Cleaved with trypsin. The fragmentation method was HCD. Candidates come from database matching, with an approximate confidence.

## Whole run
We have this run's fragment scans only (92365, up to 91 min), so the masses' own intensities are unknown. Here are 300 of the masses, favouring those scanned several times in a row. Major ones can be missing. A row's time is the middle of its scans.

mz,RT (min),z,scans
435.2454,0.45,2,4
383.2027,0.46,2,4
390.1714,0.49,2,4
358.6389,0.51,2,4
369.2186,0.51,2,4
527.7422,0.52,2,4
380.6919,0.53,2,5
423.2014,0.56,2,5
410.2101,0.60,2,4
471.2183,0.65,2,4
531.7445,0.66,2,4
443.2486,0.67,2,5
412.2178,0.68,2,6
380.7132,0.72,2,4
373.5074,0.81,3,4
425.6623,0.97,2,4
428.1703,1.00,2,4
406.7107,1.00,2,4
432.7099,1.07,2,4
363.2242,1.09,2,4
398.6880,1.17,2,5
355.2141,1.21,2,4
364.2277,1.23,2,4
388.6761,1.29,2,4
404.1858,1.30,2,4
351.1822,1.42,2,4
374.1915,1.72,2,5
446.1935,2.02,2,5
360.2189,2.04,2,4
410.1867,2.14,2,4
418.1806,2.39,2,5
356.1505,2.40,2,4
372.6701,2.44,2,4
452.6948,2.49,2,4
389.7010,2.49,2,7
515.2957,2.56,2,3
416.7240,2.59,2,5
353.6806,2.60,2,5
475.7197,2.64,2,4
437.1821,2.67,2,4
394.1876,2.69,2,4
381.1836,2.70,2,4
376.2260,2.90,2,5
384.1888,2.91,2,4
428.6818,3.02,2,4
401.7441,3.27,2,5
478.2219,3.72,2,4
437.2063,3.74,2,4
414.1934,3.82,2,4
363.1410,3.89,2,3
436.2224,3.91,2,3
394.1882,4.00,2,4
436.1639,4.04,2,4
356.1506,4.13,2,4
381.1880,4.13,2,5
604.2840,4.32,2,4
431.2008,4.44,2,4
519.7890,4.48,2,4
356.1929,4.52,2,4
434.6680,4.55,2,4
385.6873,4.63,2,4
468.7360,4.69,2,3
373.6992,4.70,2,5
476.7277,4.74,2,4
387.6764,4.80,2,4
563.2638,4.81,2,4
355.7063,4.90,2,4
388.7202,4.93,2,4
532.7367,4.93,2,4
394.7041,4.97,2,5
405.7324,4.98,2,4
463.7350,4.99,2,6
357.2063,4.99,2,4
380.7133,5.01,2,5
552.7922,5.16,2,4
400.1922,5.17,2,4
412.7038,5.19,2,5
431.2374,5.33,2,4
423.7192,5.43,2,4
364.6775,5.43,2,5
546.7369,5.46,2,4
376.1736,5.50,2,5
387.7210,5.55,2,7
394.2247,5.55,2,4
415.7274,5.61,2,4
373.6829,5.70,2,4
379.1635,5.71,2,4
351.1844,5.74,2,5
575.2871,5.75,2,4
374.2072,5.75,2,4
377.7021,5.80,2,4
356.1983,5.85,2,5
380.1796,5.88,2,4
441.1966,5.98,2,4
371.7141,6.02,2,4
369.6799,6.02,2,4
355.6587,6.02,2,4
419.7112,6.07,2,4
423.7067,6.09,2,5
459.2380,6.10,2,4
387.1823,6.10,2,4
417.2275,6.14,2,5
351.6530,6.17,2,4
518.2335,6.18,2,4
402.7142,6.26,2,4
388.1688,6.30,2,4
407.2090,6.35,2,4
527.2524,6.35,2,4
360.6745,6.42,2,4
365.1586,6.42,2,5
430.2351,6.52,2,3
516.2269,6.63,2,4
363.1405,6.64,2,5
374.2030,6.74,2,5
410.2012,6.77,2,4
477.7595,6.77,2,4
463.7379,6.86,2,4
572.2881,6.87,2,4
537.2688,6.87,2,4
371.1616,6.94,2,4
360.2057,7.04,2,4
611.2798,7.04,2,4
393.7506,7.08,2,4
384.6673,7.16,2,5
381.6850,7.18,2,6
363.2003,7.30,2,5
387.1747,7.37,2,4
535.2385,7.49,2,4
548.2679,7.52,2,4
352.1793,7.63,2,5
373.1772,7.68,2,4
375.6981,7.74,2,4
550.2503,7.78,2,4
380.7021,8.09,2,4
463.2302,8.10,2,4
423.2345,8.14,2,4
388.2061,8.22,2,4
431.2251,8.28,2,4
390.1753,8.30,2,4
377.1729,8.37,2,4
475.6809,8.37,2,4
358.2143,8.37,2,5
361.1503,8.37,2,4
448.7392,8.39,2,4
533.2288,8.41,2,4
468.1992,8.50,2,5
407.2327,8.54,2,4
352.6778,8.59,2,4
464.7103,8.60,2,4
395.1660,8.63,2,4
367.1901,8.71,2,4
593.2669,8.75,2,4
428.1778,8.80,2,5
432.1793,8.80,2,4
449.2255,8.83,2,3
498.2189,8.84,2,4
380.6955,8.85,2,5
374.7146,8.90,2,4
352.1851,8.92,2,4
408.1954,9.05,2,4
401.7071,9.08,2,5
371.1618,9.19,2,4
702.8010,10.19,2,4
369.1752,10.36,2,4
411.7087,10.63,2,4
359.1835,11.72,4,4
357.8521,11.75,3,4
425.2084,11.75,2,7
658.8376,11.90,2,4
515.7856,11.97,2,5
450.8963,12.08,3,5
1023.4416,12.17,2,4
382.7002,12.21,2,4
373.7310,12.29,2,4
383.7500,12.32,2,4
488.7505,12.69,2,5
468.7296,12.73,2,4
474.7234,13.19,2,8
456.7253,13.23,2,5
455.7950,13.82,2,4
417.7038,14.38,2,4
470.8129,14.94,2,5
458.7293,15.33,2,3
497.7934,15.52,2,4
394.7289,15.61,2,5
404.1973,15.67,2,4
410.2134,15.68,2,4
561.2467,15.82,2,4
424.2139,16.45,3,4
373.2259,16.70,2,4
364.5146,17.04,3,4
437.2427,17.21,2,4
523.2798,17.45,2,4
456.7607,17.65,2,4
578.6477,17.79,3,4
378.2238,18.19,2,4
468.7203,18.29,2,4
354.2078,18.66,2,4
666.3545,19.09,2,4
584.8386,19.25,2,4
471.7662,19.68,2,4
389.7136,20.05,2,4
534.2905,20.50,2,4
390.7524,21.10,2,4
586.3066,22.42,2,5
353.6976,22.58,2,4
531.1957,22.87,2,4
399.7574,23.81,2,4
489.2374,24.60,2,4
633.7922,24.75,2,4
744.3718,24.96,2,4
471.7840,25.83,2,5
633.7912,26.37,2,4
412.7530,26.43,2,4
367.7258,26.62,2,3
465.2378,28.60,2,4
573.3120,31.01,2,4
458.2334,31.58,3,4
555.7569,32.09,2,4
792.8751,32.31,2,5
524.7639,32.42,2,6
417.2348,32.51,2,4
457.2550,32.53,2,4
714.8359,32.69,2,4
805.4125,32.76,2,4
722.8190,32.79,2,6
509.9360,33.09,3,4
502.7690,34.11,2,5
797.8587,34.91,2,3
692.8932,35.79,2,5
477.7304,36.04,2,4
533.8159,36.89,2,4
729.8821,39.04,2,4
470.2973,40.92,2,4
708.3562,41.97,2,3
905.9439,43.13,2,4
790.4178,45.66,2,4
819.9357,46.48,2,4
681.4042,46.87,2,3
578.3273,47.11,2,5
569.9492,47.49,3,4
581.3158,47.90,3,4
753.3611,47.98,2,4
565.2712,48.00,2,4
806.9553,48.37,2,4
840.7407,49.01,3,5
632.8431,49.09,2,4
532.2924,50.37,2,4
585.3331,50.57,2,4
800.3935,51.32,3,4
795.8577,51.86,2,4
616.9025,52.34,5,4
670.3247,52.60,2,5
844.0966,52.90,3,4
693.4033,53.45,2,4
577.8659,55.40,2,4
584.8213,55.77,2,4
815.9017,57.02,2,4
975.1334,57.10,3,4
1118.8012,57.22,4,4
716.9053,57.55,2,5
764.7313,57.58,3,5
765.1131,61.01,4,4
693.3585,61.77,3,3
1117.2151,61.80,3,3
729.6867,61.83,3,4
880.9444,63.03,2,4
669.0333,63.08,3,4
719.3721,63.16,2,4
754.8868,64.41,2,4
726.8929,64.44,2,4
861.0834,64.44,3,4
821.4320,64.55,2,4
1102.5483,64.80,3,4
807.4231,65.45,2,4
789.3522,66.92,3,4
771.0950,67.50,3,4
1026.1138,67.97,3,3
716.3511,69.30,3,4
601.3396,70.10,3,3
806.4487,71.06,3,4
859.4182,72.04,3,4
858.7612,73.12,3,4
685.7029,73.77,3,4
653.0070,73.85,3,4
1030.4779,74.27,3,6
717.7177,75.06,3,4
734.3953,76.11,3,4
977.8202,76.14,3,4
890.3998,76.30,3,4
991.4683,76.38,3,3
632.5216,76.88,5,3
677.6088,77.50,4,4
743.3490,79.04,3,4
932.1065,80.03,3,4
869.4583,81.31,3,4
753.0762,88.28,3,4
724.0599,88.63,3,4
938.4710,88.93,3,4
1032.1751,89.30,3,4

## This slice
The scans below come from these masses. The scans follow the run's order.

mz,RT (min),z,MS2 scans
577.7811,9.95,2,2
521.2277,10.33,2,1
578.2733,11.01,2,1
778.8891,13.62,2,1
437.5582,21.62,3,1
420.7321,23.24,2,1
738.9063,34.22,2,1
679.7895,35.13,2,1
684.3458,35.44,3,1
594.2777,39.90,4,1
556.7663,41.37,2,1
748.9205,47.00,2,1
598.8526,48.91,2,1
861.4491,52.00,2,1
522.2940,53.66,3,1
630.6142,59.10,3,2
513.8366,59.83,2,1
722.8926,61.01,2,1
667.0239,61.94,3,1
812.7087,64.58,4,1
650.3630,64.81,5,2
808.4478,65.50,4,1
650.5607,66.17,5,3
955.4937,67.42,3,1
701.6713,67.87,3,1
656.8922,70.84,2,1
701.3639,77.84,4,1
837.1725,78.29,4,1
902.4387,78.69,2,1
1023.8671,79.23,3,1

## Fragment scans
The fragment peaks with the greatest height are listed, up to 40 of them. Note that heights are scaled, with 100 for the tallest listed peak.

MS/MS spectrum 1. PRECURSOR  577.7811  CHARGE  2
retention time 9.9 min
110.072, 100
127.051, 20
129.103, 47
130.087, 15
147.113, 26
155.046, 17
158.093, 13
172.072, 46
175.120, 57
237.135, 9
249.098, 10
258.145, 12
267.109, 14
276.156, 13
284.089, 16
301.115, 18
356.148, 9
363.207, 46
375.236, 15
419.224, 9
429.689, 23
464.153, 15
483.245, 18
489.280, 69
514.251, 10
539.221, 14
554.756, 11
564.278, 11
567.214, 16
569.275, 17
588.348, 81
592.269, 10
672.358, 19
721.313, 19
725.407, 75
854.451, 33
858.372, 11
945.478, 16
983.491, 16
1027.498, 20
Matched peaks:
  110.072 imm(H)
  155.046 b2-17
  158.093 y1-17
  172.072 b2
  175.120 y1
  237.135 internal HV
  249.098 internal EH-18
  267.109 internal EH
  284.089 b3-17
  301.115 b3
  363.207 y6^2
  375.236 y3
  483.245 y8-18^2
  489.280 y4
  539.221 a5
  567.214 b5
  569.275 parent-17^2
  588.348 y5
  725.407 y6
  854.451 y7
  983.491 y8
First choice: GNEEHVNSIR 99%

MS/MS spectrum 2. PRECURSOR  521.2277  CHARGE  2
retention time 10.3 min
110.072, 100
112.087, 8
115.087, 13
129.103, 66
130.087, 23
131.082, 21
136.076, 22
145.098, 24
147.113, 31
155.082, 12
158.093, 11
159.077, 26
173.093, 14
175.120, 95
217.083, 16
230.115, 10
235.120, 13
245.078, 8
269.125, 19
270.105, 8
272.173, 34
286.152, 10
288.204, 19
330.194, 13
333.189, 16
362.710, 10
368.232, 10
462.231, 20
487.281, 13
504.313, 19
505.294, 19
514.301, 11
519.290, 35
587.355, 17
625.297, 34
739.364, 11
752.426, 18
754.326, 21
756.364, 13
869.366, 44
Matched peaks:
  112.087 imm(R-17)
  136.076 imm(Y)
  145.098 a2
  155.082 b2-18
  158.093 y1-17
  173.093 b2
  175.120 y1
  333.189 y3
  462.231 y4
  625.297 y5
  869.366 y7
First choice: ATDEYESAR 99%

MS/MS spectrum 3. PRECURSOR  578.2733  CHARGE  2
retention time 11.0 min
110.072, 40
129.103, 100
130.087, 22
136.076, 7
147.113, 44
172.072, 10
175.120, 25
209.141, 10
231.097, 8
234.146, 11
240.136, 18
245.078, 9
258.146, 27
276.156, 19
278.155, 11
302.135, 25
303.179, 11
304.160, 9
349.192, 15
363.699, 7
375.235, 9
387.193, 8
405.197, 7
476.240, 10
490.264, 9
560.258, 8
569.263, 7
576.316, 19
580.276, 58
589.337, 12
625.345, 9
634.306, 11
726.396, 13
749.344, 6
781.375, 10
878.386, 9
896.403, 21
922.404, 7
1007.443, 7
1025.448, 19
Compared with scan 1, the neutral mass is about 0.98 Da heavier. Shared peaks include that scan's b2, y1 and y3. Shifted by that mass, divided by the ion's charge: that scan's y4 to 490.264, y5 to 589.337, y6 to 726.396, y6^2 to 363.699.
Matched peaks:
  110.072 imm(H)
  172.072 b2
  175.120 y1
  363.699 y6^2
  375.235 y3
  490.264 y4
  569.263 parent-18^2
  589.337 y5
  726.396 y6
First choice: GNEEHVN(deam)SIR 98%

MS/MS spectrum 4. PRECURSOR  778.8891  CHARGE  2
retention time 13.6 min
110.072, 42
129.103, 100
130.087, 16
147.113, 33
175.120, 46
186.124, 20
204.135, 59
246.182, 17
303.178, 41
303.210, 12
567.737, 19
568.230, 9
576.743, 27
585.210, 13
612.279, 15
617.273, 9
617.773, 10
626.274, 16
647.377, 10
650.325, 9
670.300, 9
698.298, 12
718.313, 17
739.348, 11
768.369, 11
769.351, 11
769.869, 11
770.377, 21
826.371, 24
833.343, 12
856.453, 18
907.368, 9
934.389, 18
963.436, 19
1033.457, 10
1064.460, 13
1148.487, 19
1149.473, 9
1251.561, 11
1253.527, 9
Matched peaks: none made
First choice: unassigned

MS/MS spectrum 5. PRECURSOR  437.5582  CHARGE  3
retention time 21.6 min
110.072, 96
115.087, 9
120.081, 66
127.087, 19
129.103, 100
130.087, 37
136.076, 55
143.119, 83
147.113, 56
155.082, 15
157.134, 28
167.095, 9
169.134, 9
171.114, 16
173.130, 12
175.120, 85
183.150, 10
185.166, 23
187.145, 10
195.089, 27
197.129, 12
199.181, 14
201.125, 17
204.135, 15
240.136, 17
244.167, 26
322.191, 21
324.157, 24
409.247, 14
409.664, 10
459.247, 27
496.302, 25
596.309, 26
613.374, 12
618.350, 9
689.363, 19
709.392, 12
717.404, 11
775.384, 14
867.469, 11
Matched peaks:
  110.072 imm(H)
  120.081 imm(F)
  143.119 a2
  171.114 b2
  175.120 y1
  322.191 y2
  459.247 y3
  596.309 y4
  709.392 y5
  867.469 y7
First choice: GLDGTSALHHFR 99%

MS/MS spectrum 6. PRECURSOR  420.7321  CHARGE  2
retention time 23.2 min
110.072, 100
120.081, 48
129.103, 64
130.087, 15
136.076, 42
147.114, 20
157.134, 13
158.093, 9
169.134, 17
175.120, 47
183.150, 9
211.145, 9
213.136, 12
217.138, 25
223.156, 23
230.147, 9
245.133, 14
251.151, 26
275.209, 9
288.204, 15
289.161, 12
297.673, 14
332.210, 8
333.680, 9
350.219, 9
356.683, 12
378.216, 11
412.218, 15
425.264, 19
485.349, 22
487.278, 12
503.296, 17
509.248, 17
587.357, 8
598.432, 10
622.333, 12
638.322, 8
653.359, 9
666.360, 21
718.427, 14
Matched peaks: none made
First choice: unknown

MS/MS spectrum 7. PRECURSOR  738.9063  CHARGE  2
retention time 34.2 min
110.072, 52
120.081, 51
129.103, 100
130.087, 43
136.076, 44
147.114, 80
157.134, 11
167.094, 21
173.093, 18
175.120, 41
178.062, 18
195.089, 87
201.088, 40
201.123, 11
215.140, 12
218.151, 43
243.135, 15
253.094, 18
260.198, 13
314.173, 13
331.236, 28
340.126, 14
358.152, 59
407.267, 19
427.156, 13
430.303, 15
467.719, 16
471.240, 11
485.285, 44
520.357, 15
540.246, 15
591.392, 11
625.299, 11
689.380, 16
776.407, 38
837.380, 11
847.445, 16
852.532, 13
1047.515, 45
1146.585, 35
Matched peaks:
  110.072 imm(H)
  129.103 y1-18
  130.087 y1-17
  147.114 y1
  173.093 a2
  201.088 b2
  201.123 y2-17
  215.140 internal EL-28
  218.151 y2
  243.135 internal EL
  253.094 internal HD
  314.173 b3
  331.236 y3
  340.126 internal SHD
  407.267 internal PPIV
  430.303 y4
  467.719 b9^2
  591.392 internal PPIVLA
  625.299 b6
  837.380 b8
  1047.515 b10
  1146.585 b11
First choice: AELSSHDPPIVLAK 99%

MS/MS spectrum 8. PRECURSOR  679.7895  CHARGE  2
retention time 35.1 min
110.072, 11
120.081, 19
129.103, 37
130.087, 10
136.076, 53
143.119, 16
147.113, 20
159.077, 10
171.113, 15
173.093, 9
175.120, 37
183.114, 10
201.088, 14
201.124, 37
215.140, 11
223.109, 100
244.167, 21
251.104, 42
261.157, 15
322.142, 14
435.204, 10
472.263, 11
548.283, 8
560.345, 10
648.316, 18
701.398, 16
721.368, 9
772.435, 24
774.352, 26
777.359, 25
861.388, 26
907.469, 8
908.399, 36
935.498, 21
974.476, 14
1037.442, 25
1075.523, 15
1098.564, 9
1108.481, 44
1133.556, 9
Matched peaks:
  136.076 imm(Y)
  173.093 internal AE-28
  175.120 y1
  201.088 internal AE
  223.109 a2
  251.104 b2
  322.142 b3
  435.204 y3
  648.316 y5
  777.359 y6
  908.399 y7
  1037.442 y8
  1108.481 y9
First choice: SYAEMENVMER 99%

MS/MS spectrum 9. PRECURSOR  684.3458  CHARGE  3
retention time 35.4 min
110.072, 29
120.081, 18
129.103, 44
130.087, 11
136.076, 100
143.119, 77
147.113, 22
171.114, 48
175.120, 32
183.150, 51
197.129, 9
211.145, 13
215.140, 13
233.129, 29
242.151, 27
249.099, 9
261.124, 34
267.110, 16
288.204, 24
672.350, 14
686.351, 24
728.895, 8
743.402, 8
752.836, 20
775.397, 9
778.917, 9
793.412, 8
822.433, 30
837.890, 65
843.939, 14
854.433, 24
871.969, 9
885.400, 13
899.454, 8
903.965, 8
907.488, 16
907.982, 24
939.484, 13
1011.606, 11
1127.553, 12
Matched peaks:
  110.072 imm(H)
  120.081 imm(F)
  175.120 y1
  249.099 b2-18
  267.110 b2
  288.204 y2
  1127.553 y9
First choice: EHTVIESKPDHFLDDLR 90%

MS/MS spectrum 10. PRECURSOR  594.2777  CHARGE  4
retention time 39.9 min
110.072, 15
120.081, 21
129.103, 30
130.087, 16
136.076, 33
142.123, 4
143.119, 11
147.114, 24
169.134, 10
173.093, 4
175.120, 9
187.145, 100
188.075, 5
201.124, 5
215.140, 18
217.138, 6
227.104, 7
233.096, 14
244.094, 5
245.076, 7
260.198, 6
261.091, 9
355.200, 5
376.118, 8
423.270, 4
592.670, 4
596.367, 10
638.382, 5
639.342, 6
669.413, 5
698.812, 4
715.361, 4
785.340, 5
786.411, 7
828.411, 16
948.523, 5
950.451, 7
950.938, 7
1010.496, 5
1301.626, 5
Matched peaks:
  110.072 imm(H)
  120.081 imm(F)
  129.103 y1-18
  130.087 y1-17
  136.076 imm(Y)
  147.114 y1
  187.145 a2
  215.140 b2
  227.104 internal EP
  233.096 internal ME-28
  245.076 internal ED
  260.198 y2
  261.091 internal ME
  355.200 internal PEK
  376.118 internal MED
  423.270 y3
  639.342 y5
  715.361 y11^2
  786.411 y6
  828.411 y13^2
  950.451 y15^2
  1010.496 y8
  1301.626 y10
First choice: TLMEDEPEKYQSHFSEYIK 99%

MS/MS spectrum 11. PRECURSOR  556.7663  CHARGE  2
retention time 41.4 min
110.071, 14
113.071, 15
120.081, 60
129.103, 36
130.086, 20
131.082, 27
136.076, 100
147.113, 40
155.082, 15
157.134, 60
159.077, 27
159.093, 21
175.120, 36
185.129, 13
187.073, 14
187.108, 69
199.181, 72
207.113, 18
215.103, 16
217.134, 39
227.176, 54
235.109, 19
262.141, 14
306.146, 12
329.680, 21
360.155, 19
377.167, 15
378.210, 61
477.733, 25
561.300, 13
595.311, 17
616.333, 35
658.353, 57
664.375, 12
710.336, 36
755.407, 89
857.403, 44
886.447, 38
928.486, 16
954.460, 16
Matched peaks:
  120.081 imm(F)
  129.103 y1-18
  130.086 y1-17
  131.082 a2
  147.113 y1
  159.077 b2
  360.155 internal PFD
  477.733 y8^2
  595.311 y5
  710.336 y6
  857.403 y7
  954.460 y8
First choice: GTPFDFTAEK 99%

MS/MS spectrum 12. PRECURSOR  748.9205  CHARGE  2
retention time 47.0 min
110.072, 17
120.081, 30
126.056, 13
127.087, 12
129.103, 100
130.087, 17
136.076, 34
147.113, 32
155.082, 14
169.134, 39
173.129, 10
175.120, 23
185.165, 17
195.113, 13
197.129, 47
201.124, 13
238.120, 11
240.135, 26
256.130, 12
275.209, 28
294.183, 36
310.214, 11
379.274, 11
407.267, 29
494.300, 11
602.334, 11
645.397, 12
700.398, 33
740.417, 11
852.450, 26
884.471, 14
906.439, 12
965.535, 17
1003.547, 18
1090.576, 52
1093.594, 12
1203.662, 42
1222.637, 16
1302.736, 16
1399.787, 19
Matched peaks:
  129.103 y1-18
  130.087 y1-17
  147.113 y1
  169.134 internal PV-28
  173.129 internal IS-28
  195.113 b2
  197.129 internal PV
  201.124 internal IS
  275.209 y2
  294.183 b3
  310.214 internal PVI
  379.274 a4
  407.267 b4
  494.300 b5
  602.334 y10^2
  645.397 y5
  700.398 y12^2
  852.450 b8
  965.535 b9
  1003.547 y8
  1090.576 y9
  1093.594 b10
  1203.662 y10
  1222.637 b11
  1302.736 y11
  1399.787 y12
First choice: PPVISTQELQEKK 99%

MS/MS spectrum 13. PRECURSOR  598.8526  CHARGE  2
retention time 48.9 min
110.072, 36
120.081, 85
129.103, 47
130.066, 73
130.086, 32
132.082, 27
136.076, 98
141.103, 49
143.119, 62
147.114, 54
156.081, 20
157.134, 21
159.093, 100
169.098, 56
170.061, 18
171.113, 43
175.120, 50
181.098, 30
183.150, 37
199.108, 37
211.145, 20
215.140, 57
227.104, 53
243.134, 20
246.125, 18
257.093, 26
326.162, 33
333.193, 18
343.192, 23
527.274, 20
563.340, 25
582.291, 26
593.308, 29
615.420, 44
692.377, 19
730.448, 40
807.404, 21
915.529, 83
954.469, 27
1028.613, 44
Matched peaks:
  141.103 a2
  169.098 b2
  175.120 y1
  563.340 y10^2
  582.291 b6
  615.420 y5
  730.448 y6
  915.529 y8
  1028.613 y9
First choice: APLGQN(deam)TLLLR 50%; or APLGQN(deam)TILLR 50%

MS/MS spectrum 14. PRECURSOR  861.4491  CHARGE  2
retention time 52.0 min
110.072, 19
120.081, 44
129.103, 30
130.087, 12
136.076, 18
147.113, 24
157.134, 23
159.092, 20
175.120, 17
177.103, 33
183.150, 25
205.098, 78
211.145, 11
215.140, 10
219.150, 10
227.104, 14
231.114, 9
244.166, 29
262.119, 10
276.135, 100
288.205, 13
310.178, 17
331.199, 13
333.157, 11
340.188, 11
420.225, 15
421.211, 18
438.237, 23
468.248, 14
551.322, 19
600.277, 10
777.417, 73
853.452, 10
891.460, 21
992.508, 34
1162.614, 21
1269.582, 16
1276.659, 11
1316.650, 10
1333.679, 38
Matched peaks:
  120.081 imm(F)
  129.103 y1-18
  130.087 y1-17
  136.076 imm(Y)
  147.113 y1
  177.103 a2
  205.098 b2
  215.140 internal LT
  227.104 internal PE
  276.135 b3
  310.178 y2
  340.188 internal PEI
  420.225 y3-18
  421.211 y3-17
  438.237 y3
  468.248 internal PEIQ
  551.322 y4
  600.277 b7-17
  777.417 y6
  891.460 y7
  992.508 y8
  1162.614 y10
  1276.659 y11
  1316.650 y12-17
  1333.679 y12
First choice: GFAIGNGLTNPEIQYK 99%

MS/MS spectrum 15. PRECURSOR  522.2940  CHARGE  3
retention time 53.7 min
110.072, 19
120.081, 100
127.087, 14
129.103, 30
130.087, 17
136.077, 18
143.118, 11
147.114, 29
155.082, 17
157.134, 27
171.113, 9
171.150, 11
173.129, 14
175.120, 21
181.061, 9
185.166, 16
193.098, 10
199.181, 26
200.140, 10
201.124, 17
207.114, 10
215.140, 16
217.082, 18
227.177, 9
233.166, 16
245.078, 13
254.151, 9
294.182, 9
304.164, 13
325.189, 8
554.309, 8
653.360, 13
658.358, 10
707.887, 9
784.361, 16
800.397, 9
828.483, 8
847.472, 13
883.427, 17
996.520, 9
Matched peaks:
  110.072 imm(H)
  175.120 y1
  199.181 a2
  227.177 b2
  304.164 y2
  784.361 y6
  883.427 y7
  996.520 y8
First choice: LLGLTALVEVHDER 90%

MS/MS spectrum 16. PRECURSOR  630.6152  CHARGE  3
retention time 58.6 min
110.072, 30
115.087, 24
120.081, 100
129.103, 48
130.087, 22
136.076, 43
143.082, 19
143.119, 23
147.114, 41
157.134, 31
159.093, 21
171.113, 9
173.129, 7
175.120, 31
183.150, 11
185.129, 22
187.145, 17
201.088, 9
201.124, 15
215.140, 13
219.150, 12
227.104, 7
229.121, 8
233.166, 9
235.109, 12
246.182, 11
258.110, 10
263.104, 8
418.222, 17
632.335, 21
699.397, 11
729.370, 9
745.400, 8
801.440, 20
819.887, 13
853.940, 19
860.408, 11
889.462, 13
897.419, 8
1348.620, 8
Matched peaks:
  110.072 imm(H)
  115.087 a2
  120.081 imm(F)
  143.082 b2
  159.093 imm(W)
  175.120 y1
  258.110 b3
  418.222 y3
  729.370 y6
  860.408 y7
First choice: AADFLMDEHMVPDGWR 90%

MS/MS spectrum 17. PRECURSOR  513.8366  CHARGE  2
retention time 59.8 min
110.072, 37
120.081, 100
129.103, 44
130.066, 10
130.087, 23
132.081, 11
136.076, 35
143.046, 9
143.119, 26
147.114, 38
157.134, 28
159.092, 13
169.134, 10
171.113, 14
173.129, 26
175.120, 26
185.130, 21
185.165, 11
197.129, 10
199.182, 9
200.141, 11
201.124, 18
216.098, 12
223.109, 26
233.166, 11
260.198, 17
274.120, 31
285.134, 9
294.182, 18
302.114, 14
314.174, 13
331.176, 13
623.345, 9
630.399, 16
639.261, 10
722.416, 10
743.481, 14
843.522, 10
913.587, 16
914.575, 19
Matched peaks:
  143.119 a2
  171.113 b2
  175.120 y1
  630.399 y5
  743.481 y6
  913.587 y8
First choice: IGLLQIITR 90%

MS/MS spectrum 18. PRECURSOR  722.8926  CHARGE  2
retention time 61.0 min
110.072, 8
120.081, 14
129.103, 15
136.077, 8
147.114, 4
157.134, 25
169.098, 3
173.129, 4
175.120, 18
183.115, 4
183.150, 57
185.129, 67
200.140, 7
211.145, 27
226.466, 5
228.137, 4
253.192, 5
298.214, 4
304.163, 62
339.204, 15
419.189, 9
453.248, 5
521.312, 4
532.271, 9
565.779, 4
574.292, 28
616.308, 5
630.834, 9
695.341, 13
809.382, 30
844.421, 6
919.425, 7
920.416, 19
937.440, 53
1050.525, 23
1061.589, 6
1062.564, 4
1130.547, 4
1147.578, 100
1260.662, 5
Matched peaks:
  136.077 imm(Y)
  157.134 a2
  175.120 y1
  183.150 internal LP-28
  185.129 b2
  211.145 internal LP
  298.214 b3
  304.163 y2
  339.204 internal PIQ
  419.189 y3
  453.248 internal PIQN
  532.271 y4
  565.779 y9-17^2
  574.292 y9^2
  616.308 internal PIQNY
  630.834 y10^2
  695.341 y5
  809.382 y6
  919.425 y7-18
  920.416 y7-17
  937.440 y7
  1050.525 y8
  1130.547 y9-17
  1147.578 y9
  1260.662 y10
First choice: LALPIQNYLDER 99%

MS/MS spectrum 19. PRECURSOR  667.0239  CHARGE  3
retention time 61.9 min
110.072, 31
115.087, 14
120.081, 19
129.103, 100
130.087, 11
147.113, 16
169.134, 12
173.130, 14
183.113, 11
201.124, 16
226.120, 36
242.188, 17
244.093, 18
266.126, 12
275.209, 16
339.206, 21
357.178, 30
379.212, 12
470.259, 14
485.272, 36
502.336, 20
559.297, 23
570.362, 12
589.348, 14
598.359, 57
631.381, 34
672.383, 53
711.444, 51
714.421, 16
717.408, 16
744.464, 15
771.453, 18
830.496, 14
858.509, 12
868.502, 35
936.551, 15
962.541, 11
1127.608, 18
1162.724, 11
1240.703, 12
Matched peaks:
  120.081 imm(F)
  173.130 a2
  183.113 b2-18
  201.124 b2
  244.093 internal GAD
  559.297 y4
  672.383 y5
  771.453 y6
  868.502 y7
First choice: VTAELLFGADNPVIQQQR 90%

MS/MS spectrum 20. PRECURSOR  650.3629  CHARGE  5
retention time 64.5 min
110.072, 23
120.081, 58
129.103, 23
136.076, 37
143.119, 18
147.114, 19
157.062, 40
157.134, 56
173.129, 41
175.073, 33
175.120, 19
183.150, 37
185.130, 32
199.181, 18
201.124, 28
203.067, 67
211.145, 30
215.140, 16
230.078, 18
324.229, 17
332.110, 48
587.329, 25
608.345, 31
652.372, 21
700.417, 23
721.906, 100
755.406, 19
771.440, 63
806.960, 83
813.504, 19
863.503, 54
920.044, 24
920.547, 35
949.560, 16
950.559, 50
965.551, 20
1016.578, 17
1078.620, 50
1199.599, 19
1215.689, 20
Matched peaks:
  110.072 imm(H)
  157.134 internal LA-28
  173.129 internal SI-28
  175.073 a2
  175.120 y1
  183.150 internal IP-28
  185.130 internal LA
  201.124 internal SI
  203.067 b2
  211.145 internal IP
  324.229 internal IPI
  332.110 b3
  587.329 y5
  608.345 y10^2
  700.417 y6
  721.906 y13^2
  771.440 y14^2
  806.960 y15^2
  813.504 y7
  863.503 y16^2
  920.044 y17^2
  920.547 y17^2 M+1
  950.559 y8
  1078.620 y9
  1199.599 b11
  1215.689 y10
First choice: SDELEATRPSIPILLAVGAVHQHLIQNGLR 99%

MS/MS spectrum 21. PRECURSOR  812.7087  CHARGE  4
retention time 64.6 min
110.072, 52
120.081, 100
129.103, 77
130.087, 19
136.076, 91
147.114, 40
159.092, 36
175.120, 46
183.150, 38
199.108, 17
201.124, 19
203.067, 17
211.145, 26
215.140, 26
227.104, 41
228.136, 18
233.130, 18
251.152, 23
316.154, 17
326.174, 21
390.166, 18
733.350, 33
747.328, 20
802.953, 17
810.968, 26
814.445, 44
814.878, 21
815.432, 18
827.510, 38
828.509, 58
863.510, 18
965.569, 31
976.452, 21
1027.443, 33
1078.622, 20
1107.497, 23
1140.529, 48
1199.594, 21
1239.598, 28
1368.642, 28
Same neutral mass as scan 20, in a different charge state and at about the same time. The peaks in common include that scan's b2, b11, y1, y9 and y16^2.
Matched peaks:
  110.072 imm(H)
  175.120 y1
  203.067 b2
  863.510 y16^2
  1078.622 y9
  1199.594 b11
First choice: SDELEATRPSIPILLAVGAVHQHLIQNGLR 60%; or none of these 40%

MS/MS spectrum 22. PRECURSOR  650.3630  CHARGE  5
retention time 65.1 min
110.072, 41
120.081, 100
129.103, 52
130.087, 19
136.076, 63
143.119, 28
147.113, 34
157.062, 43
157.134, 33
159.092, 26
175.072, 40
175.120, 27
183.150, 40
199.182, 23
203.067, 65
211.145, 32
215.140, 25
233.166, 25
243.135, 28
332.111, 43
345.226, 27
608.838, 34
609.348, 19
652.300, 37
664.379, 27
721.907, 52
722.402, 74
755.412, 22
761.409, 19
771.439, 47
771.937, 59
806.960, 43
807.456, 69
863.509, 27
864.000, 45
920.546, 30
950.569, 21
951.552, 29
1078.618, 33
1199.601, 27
The same precursor as scan 20. Recurring here: scan 20's b3, b11, y1, y9, y13^2, y14^2, y15^2 and y16^2.
Matched peaks:
  110.072 imm(H)
  175.072 a2
  175.120 y1
  203.067 b2
  332.111 b3
  345.226 y3
  721.907 y13^2
  722.402 y13^2 M+1
  771.439 y14^2
  771.937 y14^2 M+1
  806.960 y15^2
  807.456 y15^2 M+1
  863.509 y16^2
  1078.618 y9
  1199.601 b11
First choice: SDELEATRPSIPILLAVGAVHQHLIQNGLR 90%

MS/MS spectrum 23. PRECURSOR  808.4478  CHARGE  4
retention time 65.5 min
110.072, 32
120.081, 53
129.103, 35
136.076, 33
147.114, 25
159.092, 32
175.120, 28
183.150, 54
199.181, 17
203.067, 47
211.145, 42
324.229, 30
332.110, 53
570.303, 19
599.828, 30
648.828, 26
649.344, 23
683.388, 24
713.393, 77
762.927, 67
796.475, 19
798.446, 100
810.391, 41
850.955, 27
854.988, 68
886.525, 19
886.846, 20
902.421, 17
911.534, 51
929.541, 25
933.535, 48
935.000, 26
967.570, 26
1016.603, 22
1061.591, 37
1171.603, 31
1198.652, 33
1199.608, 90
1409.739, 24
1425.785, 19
Against scan 20, this peptide measures about 17.02 Da lighter. Recurring here: scan 20's b2, b3, b11 and y1. Shifted by that mass: scan 20's y5 to 570.303, y6 to 683.388, y7 to 796.475, y8 to 933.535, y9 to 1061.591.
Matched peaks:
  110.072 imm(H)
  175.120 y1
  183.150 internal IP-28
  203.067 b2
  211.145 internal IP
  324.229 internal IPI
  332.110 b3
  570.303 y5
  599.828 y10^2
  648.828 b12^2
  683.388 y6
  713.393 y13^2
  762.927 y14^2
  796.475 y7
  798.446 y15^2
  854.988 y16^2
  886.525 y25^3
  902.421 b8
  911.534 y17^2
  929.541 y26^3
  933.535 y8
  1016.603 y19^2
  1061.591 y9
  1171.603 a11
  1198.652 y10
  1199.608 b11
  1409.739 b13
  1425.785 y13
First choice: SDELEATRPSIPILLAVGAVHQHLIQN(-nh3)GLR 50%; or SDELEATRPSIPILLAVGAVHQHLIQ(-nh3)NGLR 20%; or none of these 30%

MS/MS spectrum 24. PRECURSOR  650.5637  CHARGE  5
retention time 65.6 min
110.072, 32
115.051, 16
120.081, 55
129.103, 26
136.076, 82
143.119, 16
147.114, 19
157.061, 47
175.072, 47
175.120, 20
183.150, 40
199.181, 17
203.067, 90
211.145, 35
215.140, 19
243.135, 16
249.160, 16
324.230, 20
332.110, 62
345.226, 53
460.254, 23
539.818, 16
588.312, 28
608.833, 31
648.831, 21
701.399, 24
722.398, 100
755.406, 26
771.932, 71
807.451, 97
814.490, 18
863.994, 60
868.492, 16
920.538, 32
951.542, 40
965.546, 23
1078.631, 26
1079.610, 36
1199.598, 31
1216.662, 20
Compared with scan 22, the neutral mass is about 1.00 Da heavier. Shared peaks include that scan's b2, b3, b11, y1 and y3. Moved by the same mass, divided by the ion's charge: scan 22's y9 to 1079.610, y13^2 to 722.398, y14^2 to 771.932, y15^2 to 807.451, y16^2 to 863.994.
Matched peaks:
  110.072 imm(H)
  175.072 a2
  175.120 y1
  183.150 internal IP-28
  203.067 b2
  211.145 internal IP
  215.140 internal EL-28
  243.135 internal EL
  324.230 internal IPI
  332.110 b3
  345.226 y3
  460.254 y4
  588.312 y5
  608.833 y10^2
  648.831 b12^2
  701.399 y6
  722.398 y13^2
  771.932 y14^2
  807.451 y15^2
  814.490 y7
  863.994 y16^2
  920.538 y17^2
  951.542 y8
  1079.610 y9
  1199.598 b11
  1216.662 y10
First choice: SDELEATRPSIPILLAVGAVHQHLIQN(deam)GLR 99%

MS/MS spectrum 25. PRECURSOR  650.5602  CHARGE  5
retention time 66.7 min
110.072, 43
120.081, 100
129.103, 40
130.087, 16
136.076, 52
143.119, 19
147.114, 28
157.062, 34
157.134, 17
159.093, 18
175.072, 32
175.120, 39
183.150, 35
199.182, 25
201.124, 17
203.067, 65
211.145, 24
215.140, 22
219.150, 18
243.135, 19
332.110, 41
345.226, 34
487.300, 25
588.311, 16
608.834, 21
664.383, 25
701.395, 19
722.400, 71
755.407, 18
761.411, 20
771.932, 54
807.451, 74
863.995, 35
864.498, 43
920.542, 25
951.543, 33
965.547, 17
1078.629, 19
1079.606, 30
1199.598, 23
Same precursor as scan 24. The peaks in common include scan 24's y8, y9, y10^2, y13^2, y14^2, y15^2, y16^2 and y17^2.
Matched peaks:
  110.072 imm(H)
  175.072 a2
  175.120 y1
  183.150 internal IP-28
  201.124 internal SI
  203.067 b2
  211.145 internal IP
  215.140 internal EL-28
  243.135 internal EL
  332.110 b3
  345.226 y3
  588.311 y5
  608.834 y10^2
  701.395 y6
  722.400 y13^2
  771.932 y14^2
  807.451 y15^2
  863.995 y16^2
  864.498 y16^2 M+1
  920.542 y17^2
  951.543 y8
  1079.606 y9
  1199.598 b11
First choice: SDELEATRPSIPILLAVGAVHQHLIQN(deam)GLR 95%

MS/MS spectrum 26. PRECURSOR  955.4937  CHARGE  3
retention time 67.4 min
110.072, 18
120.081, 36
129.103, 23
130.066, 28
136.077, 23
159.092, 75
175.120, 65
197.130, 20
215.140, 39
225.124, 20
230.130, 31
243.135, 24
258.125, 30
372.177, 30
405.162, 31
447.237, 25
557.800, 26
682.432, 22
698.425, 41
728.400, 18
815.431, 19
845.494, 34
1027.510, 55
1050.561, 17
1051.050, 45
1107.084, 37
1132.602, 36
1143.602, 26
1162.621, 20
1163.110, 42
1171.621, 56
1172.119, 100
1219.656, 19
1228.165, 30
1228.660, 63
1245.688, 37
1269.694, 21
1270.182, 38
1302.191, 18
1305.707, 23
Matched peaks:
  120.081 imm(F)
  129.103 y1-18
  136.077 imm(Y)
  557.800 b10-18^2
  682.432 b6
  728.400 y7
  815.431 y8
  845.494 b7
  1027.510 y10
  1132.602 b10
  1228.660 b11-17
  1245.688 b11
First choice: RAVELLYDTALISSGFTPDSPAELGNK 90%

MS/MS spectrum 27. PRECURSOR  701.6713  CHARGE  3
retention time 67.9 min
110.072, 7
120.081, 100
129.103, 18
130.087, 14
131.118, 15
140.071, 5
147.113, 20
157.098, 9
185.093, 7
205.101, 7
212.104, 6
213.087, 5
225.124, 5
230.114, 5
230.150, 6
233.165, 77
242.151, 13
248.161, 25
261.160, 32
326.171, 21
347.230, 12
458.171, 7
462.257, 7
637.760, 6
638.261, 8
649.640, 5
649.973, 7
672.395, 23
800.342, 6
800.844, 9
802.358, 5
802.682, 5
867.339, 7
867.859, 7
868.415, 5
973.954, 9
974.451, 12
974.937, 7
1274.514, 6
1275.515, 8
Matched peaks:
  129.103 y1-18
  130.087 y1-17
  147.113 y1
  347.230 y3
  638.261 b11^2
  800.844 b14^2
  1275.515 b11
First choice: MKTILSSETMDIPDGVSIK, carrying a calcium ion in place of two protons (+37.947 Da) at an undetermined site 40%; or none of these 60%

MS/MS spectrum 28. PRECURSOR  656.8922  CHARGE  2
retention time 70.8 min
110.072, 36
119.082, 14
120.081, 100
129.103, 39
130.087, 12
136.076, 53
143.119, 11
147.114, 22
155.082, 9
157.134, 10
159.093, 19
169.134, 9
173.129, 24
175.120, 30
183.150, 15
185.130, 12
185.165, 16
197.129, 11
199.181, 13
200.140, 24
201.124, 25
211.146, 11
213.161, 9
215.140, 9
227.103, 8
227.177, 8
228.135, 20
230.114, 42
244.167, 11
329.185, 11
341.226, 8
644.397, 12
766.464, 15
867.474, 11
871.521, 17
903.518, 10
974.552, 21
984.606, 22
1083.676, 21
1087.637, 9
Matched peaks:
  159.093 imm(W)
  175.120 y1
  230.114 b2
  329.185 b3
  644.397 y5
  871.521 y7
  984.606 y8
  1083.676 y9
First choice: TQVINIWGLLR 99%

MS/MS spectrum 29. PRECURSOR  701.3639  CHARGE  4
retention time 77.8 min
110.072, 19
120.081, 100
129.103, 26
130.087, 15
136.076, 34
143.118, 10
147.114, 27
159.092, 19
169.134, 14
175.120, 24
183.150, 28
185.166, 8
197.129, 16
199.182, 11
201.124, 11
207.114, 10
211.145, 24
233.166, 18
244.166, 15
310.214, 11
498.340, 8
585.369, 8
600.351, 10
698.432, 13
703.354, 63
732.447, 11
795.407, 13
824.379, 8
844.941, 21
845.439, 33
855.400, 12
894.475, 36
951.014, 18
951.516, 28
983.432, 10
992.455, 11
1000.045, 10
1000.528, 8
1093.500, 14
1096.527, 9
Matched peaks:
  129.103 y1-18
  130.087 y1-17
  147.114 y1
  244.166 y4^2
  1093.500 b19-17^2
First choice: ELTERIKTVEEEMGTTPEELNLLK 55%; or none of these 45%

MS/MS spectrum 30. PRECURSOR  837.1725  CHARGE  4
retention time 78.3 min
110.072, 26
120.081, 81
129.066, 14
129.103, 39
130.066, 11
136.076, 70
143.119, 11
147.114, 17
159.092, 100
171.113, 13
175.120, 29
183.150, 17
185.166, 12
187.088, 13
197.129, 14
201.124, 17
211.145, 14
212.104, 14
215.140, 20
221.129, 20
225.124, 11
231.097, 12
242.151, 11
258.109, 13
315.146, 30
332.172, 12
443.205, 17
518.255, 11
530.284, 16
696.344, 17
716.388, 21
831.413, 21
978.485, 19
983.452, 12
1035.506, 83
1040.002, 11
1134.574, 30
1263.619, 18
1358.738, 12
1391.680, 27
Matched peaks:
  110.072 imm(H)
  120.081 imm(F)
  129.066 b2
  136.076 imm(Y)
  143.119 internal AV-28
  159.092 imm(W)
  171.113 internal AV
  175.120 y1
  242.151 internal QI
  258.109 internal GAE
  315.146 b3
  443.205 b4
  518.255 y9^2
  530.284 y4
  696.344 y13^2
  716.388 y6
  831.413 y7
  978.485 y8
  1035.506 y9
  1134.574 y10
  1263.619 y11
  1391.680 y13
First choice: AGWQIDPFGHSAVQAYLLGAEVGFDSVHFAR 90%

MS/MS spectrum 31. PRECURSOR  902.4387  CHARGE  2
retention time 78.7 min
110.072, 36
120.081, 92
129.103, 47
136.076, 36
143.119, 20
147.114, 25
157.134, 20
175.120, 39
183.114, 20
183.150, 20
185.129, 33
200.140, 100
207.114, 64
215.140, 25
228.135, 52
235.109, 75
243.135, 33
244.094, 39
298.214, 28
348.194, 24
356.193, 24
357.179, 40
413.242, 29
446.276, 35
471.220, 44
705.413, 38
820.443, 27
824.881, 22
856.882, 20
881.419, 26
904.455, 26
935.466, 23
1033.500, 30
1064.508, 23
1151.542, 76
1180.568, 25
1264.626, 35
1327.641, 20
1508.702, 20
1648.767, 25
Matched peaks:
  120.081 imm(F)
  129.103 y1-18
  147.114 y1
  207.114 a2
  235.109 b2
  348.194 b3
  446.276 y3
  1033.500 y8
  1180.568 y9
  1327.641 y10
First choice: SFLEFFSENQEWLK 90%

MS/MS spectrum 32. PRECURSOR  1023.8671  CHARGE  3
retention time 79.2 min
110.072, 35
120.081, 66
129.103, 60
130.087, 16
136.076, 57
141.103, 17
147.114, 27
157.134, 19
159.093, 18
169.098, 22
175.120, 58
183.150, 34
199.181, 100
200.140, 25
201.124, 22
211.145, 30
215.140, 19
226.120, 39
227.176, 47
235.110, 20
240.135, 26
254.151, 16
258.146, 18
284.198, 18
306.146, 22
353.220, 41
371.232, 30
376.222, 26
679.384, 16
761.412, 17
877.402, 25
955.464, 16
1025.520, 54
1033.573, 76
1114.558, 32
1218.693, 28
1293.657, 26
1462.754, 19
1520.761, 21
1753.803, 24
Matched peaks:
  120.081 imm(F)
  129.103 y1-18
  130.087 y1-17
  136.076 imm(Y)
  147.114 y1
  199.181 a2
  200.140 y2-18
  201.124 y2-17
  215.140 internal TL
  227.176 b2
  235.110 internal FS
  240.135 internal IGS-18
  258.146 internal IGS
  284.198 b3
  353.220 b4-18
  371.232 b4
  376.222 y4
  1033.573 y10
  1114.558 y21^2
  1218.693 y12
  1293.657 y25^2
  1462.754 y14
First choice: IIGSLSGTLGYVMSEVEDGKPFSQVVSAAK 90%

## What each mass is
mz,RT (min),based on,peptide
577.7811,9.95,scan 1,GNEEHVNSIR
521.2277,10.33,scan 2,ATDEYESAR
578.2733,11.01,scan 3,GNEEHVN(deam)SIR
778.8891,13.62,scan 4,unknown
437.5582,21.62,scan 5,GLDGTSALHHFR
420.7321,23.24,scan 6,unknown
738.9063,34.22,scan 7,AELSSHDPPIVLAK
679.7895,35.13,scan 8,SYAEMENVMER
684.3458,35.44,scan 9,EHTVIESKPDHFLDDLR
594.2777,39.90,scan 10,TLMEDEPEKYQSHFSEYIK
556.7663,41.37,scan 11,GTPFDFTAEK
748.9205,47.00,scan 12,PPVISTQELQEKK
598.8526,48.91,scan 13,APLGQN(deam)TLLLR (I or L uncertain)
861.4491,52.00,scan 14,GFAIGNGLTNPEIQYK
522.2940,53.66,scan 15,LLGLTALVEVHDER
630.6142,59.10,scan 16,AADFLMDEHMVPDGWR
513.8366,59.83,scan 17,IGLLQIITR
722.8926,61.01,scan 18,LALPIQNYLDER
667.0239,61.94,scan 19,VTAELLFGADNPVIQQQR
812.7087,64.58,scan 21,SDELEATRPSIPILLAVGAVHQHLIQNGLR (uncertain)
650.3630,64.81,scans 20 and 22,SDELEATRPSIPILLAVGAVHQHLIQNGLR
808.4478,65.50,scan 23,SDELEATRPSIPILLAVGAVHQHLIQN(-nh3)GLR (uncertain)
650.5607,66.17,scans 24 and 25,SDELEATRPSIPILLAVGAVHQHLIQN(deam)GLR
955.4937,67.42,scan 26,RAVELLYDTALISSGFTPDSPAELGNK
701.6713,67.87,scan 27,"MKTILSSETMDIPDGVSIK, carrying a calcium ion in place of two protons (+37.947 Da) at an undetermined site (only a guess)"
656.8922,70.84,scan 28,TQVINIWGLLR
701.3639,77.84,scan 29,ELTERIKTVEEEMGTTPEELNLLK (uncertain)
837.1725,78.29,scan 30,AGWQIDPFGHSAVQAYLLGAEVGFDSVHFAR
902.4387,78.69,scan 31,SFLEFFSENQEWLK
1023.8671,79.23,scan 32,IIGSLSGTLGYVMSEVEDGKPFSQVVSAAK